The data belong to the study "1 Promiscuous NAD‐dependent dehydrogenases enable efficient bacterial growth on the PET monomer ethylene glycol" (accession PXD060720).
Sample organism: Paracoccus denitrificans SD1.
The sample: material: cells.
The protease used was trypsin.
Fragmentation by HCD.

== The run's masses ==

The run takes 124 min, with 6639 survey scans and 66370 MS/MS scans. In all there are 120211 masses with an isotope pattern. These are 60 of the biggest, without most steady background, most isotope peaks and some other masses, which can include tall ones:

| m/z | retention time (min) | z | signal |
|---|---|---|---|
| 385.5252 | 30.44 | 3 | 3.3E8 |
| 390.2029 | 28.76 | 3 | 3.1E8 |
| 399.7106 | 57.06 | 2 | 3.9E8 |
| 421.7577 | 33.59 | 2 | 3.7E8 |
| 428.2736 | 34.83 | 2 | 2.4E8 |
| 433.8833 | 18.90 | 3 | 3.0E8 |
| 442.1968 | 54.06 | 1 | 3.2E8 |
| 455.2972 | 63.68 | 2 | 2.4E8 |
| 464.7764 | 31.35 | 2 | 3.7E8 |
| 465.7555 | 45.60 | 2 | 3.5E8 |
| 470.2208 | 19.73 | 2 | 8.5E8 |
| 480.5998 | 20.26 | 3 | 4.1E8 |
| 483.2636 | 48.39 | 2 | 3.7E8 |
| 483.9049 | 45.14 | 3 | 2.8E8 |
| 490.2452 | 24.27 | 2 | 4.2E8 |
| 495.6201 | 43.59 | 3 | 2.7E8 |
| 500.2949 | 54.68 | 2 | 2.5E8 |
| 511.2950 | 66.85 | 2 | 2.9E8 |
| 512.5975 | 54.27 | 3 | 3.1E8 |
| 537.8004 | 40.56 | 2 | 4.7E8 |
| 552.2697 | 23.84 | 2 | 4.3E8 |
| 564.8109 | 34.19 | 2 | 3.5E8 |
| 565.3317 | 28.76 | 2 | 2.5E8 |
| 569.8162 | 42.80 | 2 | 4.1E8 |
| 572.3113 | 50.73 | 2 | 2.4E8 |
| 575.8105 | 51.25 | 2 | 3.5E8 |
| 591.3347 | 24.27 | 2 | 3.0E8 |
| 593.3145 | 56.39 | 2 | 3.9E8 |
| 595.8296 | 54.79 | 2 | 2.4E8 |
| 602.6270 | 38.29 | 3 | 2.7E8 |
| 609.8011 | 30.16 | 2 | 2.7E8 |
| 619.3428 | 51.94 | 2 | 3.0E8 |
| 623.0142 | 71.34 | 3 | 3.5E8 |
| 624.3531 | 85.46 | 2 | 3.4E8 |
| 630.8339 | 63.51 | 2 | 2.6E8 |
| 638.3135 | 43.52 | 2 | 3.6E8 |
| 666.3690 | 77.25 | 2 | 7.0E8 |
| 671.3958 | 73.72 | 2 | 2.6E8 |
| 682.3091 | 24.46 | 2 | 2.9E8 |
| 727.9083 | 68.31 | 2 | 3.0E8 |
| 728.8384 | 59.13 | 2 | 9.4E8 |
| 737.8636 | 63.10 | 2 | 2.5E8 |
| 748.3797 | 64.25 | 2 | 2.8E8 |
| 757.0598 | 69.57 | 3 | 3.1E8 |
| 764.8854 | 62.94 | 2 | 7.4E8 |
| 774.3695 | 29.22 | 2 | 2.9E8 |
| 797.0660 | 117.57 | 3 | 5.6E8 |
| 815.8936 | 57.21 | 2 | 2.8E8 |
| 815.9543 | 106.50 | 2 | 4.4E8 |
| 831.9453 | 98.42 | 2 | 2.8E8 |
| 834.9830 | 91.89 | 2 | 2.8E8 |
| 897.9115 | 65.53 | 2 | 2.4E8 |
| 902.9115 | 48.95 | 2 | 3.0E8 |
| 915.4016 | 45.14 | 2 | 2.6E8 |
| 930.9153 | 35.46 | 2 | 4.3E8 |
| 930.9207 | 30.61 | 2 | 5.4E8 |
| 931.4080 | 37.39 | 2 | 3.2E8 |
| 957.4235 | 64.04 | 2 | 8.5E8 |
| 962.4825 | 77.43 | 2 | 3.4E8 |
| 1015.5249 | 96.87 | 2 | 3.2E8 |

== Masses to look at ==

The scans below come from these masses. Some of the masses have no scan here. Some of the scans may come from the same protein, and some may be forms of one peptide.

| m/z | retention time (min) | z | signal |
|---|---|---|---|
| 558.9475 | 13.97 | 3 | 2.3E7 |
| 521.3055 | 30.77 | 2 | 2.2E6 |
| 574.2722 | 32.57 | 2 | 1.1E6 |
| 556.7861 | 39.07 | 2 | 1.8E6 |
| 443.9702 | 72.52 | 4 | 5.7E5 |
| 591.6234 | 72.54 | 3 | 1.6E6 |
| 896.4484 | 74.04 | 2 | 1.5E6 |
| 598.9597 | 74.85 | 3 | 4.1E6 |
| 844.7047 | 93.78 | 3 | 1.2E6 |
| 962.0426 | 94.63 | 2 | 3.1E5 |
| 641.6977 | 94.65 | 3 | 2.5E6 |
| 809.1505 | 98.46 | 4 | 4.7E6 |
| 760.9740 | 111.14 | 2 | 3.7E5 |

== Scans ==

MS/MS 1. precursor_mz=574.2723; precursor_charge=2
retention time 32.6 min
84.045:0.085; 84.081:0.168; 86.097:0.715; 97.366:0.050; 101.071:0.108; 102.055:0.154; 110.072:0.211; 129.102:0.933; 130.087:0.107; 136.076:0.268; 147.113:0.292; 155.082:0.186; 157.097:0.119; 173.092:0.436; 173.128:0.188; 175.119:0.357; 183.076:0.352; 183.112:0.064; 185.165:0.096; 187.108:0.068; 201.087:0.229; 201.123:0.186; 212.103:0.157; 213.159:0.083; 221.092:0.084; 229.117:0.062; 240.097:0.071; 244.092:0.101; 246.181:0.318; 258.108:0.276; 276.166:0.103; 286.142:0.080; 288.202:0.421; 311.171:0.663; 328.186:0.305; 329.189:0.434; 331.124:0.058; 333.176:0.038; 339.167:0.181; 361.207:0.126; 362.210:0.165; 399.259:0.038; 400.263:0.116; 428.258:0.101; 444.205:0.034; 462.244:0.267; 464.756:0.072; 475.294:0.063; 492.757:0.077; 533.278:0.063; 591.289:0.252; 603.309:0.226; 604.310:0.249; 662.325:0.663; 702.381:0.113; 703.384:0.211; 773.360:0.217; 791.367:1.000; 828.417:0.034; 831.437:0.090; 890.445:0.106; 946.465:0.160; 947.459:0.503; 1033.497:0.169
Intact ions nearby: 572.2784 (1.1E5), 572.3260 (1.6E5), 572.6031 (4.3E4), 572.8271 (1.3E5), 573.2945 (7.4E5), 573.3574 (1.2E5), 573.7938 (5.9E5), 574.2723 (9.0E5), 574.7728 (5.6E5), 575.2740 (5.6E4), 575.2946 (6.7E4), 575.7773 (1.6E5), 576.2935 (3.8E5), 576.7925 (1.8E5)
Peak labels: 84.045 is E-H2O immonium, 102.055 is a1+, 173.092 is a2+, 175.119 is y1+, 183.076 is b2-H2O+, 201.087 is b2+, 240.097 is b3-H2O+, 258.108 is b3+, 276.166 is y2+, 286.142 is internal GVE, 339.167 is b4-H2O+, 462.244 is y3+, 591.289 is y4+, 662.325 is y5+, 773.360 is y6-H2O+, 791.367 is y6+, 890.445 is y7+, 947.459 is y8+
Match: EAGVEAEWTR
Match confidence: 0.99

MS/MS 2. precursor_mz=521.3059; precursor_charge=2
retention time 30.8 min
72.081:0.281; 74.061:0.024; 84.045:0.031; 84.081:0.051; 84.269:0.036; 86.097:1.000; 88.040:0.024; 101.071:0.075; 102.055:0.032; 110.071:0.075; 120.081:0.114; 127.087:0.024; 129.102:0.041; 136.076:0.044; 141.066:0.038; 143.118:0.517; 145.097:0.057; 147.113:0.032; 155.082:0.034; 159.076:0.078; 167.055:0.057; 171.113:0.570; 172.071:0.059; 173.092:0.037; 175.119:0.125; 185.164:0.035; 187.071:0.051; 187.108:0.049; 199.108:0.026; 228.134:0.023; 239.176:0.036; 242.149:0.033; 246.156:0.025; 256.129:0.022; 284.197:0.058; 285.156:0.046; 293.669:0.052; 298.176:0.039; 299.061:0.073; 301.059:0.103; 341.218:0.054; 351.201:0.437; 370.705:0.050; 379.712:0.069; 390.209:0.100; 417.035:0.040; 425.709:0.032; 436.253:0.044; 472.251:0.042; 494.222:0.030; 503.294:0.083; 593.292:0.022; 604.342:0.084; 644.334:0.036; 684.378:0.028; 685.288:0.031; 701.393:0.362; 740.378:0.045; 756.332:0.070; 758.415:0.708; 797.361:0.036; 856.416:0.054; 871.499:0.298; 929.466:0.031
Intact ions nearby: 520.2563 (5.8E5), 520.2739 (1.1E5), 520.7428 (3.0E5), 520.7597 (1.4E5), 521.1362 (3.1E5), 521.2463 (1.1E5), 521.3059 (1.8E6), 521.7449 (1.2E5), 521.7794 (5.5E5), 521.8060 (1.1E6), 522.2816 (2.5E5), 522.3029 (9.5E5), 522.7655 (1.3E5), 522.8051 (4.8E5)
Peak labels: 72.081 is V immonium, 74.061 is T immonium, 84.045 is Q-NH3 immonium, 86.097 is L/I immonium, 101.071 is Q immonium, 127.087 is internal GP-CO, 143.118 is a2+, 155.082 is internal GP, 171.113 is b2+, 175.119 is y1+, 199.108 is internal PT, 256.129 is internal GPT, 284.197 is b3+, 293.669 is y5-H2O++, 341.218 is b4+, 351.201 is y6++, 370.705 is y7-H2O++, 379.712 is y7++, 390.209 is y3+, 436.253 is y8++, 503.294 is y4+, 604.342 is y5+, 701.393 is y6+, 758.415 is y7+, 871.499 is y8+
Match: AVIGPTISQR
Match confidence: 0.99

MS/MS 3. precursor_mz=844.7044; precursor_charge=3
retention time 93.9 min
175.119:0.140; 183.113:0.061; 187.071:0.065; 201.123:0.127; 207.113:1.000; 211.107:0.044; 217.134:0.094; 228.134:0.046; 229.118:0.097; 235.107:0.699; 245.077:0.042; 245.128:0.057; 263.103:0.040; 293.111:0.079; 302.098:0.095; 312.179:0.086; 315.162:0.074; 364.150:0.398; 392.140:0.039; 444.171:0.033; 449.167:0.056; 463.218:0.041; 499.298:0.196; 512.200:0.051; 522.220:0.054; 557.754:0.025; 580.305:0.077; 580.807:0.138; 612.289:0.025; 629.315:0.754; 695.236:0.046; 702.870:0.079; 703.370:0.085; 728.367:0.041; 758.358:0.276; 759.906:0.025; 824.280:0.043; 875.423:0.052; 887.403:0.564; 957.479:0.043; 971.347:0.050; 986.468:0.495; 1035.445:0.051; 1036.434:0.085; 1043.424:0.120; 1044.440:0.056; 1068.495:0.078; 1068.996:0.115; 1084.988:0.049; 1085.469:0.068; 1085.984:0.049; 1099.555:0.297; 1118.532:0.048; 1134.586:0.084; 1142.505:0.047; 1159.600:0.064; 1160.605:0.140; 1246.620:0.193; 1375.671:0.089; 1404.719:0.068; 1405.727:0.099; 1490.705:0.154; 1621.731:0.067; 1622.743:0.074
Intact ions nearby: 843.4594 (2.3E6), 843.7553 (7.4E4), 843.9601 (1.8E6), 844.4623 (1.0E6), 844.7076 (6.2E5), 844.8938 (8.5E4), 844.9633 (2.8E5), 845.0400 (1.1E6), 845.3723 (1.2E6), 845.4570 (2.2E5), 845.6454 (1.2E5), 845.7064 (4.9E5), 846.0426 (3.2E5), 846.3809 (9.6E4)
Peak labels: 175.119 is y1+, 187.071 is internal GE, 201.123 is internal EV-CO, 207.113 is a2+, 211.107 is internal EV-H2O, 229.118 is internal EV, 235.107 is b2+, 245.077 is internal ED, 263.103 is internal DF, 293.111 is internal YE, 302.098 is internal GED, 312.179 is y2+, 315.162 is y5++, 364.150 is b3+, 449.167 is internal GEDF, 463.218 is b4+, 612.289 is y5-NH3+, 629.315 is y5+, 758.358 is y6+, 887.403 is y7+, 986.468 is y8+, 1035.445 is y17++, 1084.988 is y18++, 1099.555 is y9+, 1246.620 is y10+, 1375.671 is y11+, 1490.705 is y12+, 1621.731 is y13+, 1622.743 is y13+ isotope
Match: AYEVGEDFMDEFLVEEPGYHR
Match confidence: 0.99

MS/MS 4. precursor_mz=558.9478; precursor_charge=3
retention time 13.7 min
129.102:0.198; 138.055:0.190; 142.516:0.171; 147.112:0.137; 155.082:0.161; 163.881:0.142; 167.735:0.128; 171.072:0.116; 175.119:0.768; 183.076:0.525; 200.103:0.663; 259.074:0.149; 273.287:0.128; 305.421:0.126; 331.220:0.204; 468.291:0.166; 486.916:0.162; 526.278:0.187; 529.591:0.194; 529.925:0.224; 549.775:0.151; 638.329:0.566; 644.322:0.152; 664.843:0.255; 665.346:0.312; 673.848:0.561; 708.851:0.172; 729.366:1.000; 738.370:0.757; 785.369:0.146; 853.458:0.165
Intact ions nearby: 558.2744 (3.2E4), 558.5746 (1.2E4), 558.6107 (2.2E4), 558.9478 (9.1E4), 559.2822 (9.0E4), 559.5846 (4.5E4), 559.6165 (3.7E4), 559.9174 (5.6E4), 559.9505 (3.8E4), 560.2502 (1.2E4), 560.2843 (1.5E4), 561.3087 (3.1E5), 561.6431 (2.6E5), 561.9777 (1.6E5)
Peak labels: no ion series assigned
Match: unknown

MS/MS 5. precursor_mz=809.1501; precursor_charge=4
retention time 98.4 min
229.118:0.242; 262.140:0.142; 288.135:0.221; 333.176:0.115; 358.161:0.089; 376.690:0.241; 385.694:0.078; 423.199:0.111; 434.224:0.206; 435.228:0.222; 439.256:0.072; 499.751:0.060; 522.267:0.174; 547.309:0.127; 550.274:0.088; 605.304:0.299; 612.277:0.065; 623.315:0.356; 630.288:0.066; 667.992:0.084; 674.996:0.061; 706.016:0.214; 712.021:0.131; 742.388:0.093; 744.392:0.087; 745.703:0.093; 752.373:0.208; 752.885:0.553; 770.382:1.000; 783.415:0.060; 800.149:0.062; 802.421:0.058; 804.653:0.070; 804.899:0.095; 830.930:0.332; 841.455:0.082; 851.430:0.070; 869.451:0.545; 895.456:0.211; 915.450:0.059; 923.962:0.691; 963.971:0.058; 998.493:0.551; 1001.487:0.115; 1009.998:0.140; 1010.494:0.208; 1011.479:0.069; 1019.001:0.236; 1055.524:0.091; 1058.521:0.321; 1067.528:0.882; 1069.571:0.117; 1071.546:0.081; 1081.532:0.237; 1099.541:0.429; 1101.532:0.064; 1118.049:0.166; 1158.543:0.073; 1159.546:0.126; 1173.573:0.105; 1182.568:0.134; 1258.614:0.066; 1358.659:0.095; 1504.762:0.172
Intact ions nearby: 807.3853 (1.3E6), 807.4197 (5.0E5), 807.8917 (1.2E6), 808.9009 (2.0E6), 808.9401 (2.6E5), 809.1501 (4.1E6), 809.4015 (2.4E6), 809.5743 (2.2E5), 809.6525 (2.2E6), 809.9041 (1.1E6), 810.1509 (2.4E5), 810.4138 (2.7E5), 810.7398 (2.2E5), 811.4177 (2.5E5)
Peak labels: no ion series assigned
Match: unknown

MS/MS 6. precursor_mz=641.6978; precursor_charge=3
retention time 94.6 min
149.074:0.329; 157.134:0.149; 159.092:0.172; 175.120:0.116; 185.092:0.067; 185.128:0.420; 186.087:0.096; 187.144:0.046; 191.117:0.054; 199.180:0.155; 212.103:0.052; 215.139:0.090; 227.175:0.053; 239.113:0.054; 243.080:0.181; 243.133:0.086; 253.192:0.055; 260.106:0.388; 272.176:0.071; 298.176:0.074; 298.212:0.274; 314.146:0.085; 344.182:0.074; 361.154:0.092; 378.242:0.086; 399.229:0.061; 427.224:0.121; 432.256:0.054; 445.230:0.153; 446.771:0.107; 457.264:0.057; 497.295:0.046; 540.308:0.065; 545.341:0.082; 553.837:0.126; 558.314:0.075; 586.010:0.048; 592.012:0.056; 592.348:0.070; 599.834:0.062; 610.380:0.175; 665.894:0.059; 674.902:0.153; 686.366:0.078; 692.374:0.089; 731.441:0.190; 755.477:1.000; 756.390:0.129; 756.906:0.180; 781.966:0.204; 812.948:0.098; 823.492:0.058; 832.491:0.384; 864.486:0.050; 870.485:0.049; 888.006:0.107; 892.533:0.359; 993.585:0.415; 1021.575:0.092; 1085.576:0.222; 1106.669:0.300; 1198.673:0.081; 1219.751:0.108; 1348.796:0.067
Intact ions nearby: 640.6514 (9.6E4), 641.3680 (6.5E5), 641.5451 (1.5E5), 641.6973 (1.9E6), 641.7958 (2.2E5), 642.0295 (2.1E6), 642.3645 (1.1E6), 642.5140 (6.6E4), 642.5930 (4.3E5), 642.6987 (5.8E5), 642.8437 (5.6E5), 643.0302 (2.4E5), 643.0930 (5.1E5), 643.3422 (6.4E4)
Peak labels: 175.120 is y1+, 187.144 is internal TL-CO, 199.180 is internal IL-CO, 215.139 is internal TL, 227.175 is internal IL, 239.113 is internal TH, 243.080 is b2-NH3+, 243.133 is internal LE, 260.106 is b2+, 344.182 is internal TLE, 361.154 is b3+, 378.242 is y7++, 432.256 is y4+, 445.230 is internal TTLE, 446.771 is y8++, 457.264 is internal TLEI, 497.295 is y9++, 545.341 is y5+, 553.837 is y10++, 610.380 is y11++, 665.894 is y12-H2O++, 674.902 is y12++, 731.441 is y13++, 755.477 is y7+, 781.966 is y14++, 823.492 is y15-H2O++, 832.491 is y15++, 888.006 is y16-NH3++, 892.533 is y8+, 993.585 is y9+, 1106.669 is y10+, 1219.751 is y11+, 1348.796 is y12+
Match: MQTTLEILTHPLLASVR
Match confidence: 0.99
Looks chimeric with: IALIGAGQIGGTLAHLAAM[Oxidation]K [z=3] - 185.128 is b2+, 298.212 is b3+, 686.366 is y6+, 870.485 is y8+, 1085.576 is y11+

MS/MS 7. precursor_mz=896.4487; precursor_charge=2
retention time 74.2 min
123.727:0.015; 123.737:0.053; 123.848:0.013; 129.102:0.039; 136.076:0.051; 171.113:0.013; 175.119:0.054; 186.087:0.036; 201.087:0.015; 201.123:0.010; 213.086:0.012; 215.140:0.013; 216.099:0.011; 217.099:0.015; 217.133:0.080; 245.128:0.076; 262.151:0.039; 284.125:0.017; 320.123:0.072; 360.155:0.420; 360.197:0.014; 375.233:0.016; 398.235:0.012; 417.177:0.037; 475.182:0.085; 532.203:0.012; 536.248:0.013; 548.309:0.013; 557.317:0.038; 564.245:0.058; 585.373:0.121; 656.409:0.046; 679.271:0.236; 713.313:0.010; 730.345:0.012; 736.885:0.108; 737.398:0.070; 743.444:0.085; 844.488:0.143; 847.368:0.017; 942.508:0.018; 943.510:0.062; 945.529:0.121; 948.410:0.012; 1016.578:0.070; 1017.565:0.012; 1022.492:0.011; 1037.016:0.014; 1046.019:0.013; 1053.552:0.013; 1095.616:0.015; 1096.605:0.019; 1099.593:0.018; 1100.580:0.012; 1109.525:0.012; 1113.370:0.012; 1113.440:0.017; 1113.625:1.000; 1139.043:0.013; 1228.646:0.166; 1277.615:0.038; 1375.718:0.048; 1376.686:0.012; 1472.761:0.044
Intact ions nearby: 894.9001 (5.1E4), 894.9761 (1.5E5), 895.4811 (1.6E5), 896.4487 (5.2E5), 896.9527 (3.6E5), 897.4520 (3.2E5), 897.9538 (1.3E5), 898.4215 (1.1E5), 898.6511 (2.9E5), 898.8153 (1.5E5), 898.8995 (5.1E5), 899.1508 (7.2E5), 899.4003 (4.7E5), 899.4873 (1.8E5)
Peak labels: 175.119 is y1+, 201.123 is internal IS, 213.086 is internal DP, 245.128 is y2-NH3+, 262.151 is y2+, 284.125 is internal DPA, 320.123 is b3+, 360.155 is internal DPF, 375.233 is y3+, 417.177 is b4+, 475.182 is internal DPFD, 536.248 is a5+, 548.309 is y11-H2O++, 557.317 is y11++, 564.245 is b5+, 585.373 is y5+, 656.409 is y6+, 679.271 is b6+, 736.885 is y14++, 743.444 is y7+, 844.488 is y8+, 847.368 is b8+, 945.529 is y9+, 948.410 is b9+, 1016.578 is y10+, 1095.616 is y11-H2O+, 1096.605 is y11-NH3+, 1113.625 is y11+, 1228.646 is y12+, 1375.718 is y13+, 1472.761 is y14+
Match: FGDPFDPATTSAPIISR
Match confidence: 0.99

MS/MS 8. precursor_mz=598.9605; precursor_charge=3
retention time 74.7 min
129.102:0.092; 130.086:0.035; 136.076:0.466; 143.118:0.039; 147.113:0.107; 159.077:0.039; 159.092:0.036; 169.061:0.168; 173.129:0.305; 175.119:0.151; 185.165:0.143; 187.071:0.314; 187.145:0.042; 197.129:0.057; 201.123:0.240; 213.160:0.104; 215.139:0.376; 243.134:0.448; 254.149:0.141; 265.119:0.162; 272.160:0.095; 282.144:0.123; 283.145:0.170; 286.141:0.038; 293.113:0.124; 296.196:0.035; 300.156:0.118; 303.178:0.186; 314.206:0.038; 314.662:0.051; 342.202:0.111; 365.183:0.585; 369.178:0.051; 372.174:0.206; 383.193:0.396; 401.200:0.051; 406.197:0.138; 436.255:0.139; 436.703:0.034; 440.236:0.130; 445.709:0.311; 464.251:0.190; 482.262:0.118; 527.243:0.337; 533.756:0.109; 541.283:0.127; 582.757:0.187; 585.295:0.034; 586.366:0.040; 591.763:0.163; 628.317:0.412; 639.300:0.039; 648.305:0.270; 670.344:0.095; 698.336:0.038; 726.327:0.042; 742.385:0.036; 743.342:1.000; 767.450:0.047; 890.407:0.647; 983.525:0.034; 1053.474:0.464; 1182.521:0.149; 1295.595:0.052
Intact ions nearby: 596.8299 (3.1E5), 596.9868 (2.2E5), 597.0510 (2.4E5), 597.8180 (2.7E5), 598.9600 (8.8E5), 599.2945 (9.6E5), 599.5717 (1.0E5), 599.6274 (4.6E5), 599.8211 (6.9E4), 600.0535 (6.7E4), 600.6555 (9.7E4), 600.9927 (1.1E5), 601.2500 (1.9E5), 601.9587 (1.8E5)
Peak labels: no ion series assigned
Match: none found

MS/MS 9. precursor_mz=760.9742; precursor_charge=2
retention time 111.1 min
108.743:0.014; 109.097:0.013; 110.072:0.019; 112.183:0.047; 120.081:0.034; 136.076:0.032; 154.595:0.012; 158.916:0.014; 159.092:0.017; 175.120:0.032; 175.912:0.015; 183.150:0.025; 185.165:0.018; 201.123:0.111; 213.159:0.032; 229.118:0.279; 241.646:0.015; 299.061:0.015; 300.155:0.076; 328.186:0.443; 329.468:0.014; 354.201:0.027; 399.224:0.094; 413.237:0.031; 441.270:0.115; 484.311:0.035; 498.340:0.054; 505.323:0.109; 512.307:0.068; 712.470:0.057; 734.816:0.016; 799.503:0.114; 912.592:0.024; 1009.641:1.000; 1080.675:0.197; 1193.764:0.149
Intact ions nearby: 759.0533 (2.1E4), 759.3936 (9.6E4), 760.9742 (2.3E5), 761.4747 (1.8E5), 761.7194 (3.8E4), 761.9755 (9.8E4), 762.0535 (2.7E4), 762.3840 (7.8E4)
Peak labels: 175.120 is y1+, 185.165 is internal LV-CO, 201.123 is a2+, 213.159 is internal LV, 229.118 is b2+, 328.186 is b3+, 399.224 is internal PLST, 441.270 is b4+, 484.311 is a5+, 498.340 is y4+, 505.323 is y9++, 512.307 is b5+, 712.470 is y6+, 799.503 is y7+, 912.592 is y8+, 1009.641 is y9+, 1080.675 is y10+, 1193.764 is y11+
Match: DLVLAPLSTLPLLR
Match confidence: 0.99

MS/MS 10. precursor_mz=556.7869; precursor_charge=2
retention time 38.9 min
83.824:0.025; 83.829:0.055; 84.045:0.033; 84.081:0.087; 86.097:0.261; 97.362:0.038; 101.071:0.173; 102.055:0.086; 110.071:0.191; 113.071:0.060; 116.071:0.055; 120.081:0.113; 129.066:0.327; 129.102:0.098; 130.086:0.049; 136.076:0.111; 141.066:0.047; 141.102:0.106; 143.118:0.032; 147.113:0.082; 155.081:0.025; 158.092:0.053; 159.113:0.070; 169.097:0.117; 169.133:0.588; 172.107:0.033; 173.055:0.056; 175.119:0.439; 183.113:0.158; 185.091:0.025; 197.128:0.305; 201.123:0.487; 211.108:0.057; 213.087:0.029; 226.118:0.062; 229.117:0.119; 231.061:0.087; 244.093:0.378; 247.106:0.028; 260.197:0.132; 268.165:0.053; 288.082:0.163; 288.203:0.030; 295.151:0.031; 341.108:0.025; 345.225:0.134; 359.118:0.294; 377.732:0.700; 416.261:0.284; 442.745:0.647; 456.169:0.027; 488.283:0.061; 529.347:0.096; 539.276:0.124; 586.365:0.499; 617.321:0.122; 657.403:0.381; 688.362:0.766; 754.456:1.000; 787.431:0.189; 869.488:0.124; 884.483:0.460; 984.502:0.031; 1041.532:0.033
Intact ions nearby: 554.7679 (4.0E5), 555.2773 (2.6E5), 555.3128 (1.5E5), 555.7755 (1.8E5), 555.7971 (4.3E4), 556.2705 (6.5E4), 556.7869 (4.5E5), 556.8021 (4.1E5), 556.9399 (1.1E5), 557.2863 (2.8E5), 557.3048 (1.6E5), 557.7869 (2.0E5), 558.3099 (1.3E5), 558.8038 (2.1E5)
Peak labels: 86.097 is L/I immonium, 101.071 is a2+, 129.066 is b2+, 141.102 is internal PA-CO, 158.092 is y1-NH3+, 169.097 is internal PA, 173.055 is internal GD, 175.119 is y1+, 185.091 is internal DP-CO, 213.087 is internal DP, 226.118 is internal PAG, 231.061 is internal DD, 244.093 is b3+, 288.082 is internal GDD, 288.203 is y2+, 341.108 is b4-H2O+, 345.225 is y3+, 359.118 is b4+, 377.732 is y8++, 416.261 is y4+, 456.169 is b5+, 529.347 is y5+, 586.365 is y6+, 657.403 is y7+, 754.456 is y8+, 869.488 is y9+, 984.502 is y10+, 1041.532 is y11+
Match: AGDDPAGLAGIR
Match confidence: 0.99

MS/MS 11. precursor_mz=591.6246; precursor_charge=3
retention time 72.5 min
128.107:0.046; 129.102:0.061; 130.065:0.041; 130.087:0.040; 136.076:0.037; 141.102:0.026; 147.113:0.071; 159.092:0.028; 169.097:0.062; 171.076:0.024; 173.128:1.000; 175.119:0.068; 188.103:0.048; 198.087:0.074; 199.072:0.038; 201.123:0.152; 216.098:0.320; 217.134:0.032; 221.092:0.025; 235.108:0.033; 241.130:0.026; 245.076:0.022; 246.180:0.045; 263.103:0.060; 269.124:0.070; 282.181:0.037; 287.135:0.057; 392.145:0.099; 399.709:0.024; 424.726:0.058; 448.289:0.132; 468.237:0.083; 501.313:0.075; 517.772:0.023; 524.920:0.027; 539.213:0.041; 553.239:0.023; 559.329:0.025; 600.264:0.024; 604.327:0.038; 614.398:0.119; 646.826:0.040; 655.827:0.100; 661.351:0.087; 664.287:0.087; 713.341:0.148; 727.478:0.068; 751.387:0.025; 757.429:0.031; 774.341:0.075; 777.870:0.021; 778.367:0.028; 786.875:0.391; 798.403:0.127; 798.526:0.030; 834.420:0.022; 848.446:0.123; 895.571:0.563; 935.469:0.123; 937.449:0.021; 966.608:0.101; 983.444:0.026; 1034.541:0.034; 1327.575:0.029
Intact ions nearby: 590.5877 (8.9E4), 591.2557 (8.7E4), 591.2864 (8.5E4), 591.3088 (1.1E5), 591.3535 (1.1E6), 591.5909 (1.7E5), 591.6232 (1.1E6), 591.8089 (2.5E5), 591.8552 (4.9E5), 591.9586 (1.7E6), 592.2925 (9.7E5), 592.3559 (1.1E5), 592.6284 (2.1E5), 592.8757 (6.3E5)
Peak labels: 129.102 is y1-H2O+, 130.087 is y1-NH3+, 147.113 is y1+, 173.128 is a2+, 201.123 is b2+, 235.108 is internal FD-CO, 245.076 is internal DE, 246.180 is y2+, 263.103 is internal FD, 392.145 is internal FDE, 399.709 is y7++, 468.237 is y8++, 517.772 is y9++, 524.920 is y13+++, 539.213 is internal FDEF, 646.826 is y11-H2O++, 655.827 is y11++, 661.351 is y6+, 713.341 is y12++, 777.870 is y13-H2O++, 778.367 is y13-NH3++, 786.875 is y13++, 798.403 is y7+, 935.469 is y8+, 1034.541 is y9+
Match: SIFDEFVHHASEQVK
Match confidence: 0.99

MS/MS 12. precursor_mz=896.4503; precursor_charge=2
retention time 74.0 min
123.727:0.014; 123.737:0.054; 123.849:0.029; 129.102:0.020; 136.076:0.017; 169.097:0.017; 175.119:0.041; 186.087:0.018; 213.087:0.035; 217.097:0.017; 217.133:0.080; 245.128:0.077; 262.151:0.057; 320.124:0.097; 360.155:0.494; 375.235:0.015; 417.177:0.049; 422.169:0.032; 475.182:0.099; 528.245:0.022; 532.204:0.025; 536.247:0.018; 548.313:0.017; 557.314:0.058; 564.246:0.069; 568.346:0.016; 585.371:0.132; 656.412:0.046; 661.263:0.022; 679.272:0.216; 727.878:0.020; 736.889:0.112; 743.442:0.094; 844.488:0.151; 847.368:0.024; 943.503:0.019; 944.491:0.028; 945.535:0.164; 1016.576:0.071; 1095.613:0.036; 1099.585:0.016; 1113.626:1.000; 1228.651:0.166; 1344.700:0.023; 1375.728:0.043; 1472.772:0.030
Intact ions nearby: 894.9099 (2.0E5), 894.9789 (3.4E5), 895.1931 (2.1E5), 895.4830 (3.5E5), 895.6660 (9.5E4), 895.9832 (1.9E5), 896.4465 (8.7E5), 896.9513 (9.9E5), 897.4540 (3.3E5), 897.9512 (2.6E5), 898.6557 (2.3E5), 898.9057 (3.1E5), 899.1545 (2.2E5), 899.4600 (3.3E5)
Same precursor as scan 7 and at about the same time. Recurring here: that scan's y9+, y10+, y11+, y11++, y12+, y13+, y14+ and y14++.
Peak labels: 169.097 is internal PA, 175.119 is y1+, 213.087 is internal DP, 245.128 is y2-NH3+, 262.151 is y2+, 320.124 is b3+, 360.155 is internal DPF, 375.235 is y3+, 417.177 is b4+, 475.182 is internal DPFD, 528.245 is internal PFDPA, 536.247 is a5+, 548.313 is y11-H2O++, 557.314 is y11++, 564.246 is b5+, 568.346 is y5-NH3+, 585.371 is y5+, 656.412 is y6+, 661.263 is b6-H2O+, 679.272 is b6+, 727.878 is y14-H2O++, 736.889 is y14++, 743.442 is y7+, 844.488 is y8+, 847.368 is b8+, 945.535 is y9+, 1016.576 is y10+, 1095.613 is y11-H2O+, 1113.626 is y11+, 1228.651 is y12+, 1375.728 is y13+, 1472.772 is y14+
Match: FGDPFDPATTSAPIISR
Match confidence: 0.99

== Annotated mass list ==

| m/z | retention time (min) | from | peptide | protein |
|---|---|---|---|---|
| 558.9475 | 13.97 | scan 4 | unassigned | - |
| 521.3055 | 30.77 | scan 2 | AVIGPTISQR | Purine nucleoside phosphorylase (A1B459) |
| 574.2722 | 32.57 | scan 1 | EAGVEAEWTR | Purine nucleoside phosphorylase (A1B459) |
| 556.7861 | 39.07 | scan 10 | AGDDPAGLAGIR | Purine nucleoside phosphorylase (A1B459) |
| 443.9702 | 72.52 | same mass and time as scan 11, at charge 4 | SIFDEFVHHASEQVK | Aldehyde dehydrogenase (A1B715) |
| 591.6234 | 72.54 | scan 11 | SIFDEFVHHASEQVK | Aldehyde dehydrogenase (A1B715) |
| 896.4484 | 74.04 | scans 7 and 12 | FGDPFDPATTSAPIISR | Aldehyde dehydrogenase (A1B715) |
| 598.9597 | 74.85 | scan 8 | unassigned | - |
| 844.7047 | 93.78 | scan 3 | AYEVGEDFMDEFLVEEPGYHR | Purine nucleoside phosphorylase (A1B459) |
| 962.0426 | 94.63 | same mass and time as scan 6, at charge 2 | MQTTLEILTHPLLASVR | Purine nucleoside phosphorylase (A1B459) |
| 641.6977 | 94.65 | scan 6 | MQTTLEILTHPLLASVR | Purine nucleoside phosphorylase (A1B459) |
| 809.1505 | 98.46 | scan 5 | unassigned | - |
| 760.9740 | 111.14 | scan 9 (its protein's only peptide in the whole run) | DLVLAPLSTLPLLR | Monooxygenase, FAD-binding protein (A1B836) (rests on one peptide) |

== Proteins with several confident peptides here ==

- Scans 1, 2, 3, 6 and 10: 5 peptides of Purine nucleoside phosphorylase (Pden_2211, A1B459). These scans cover residues 1-17, 82-93, 158-188 and 212-221 of its 254 residues.
- Scans 7, 11 and 12: 2 peptides of Aldehyde dehydrogenase (Pden_3228, A1B715). These scans cover residues 313-327 and 331-347 of its 499 residues.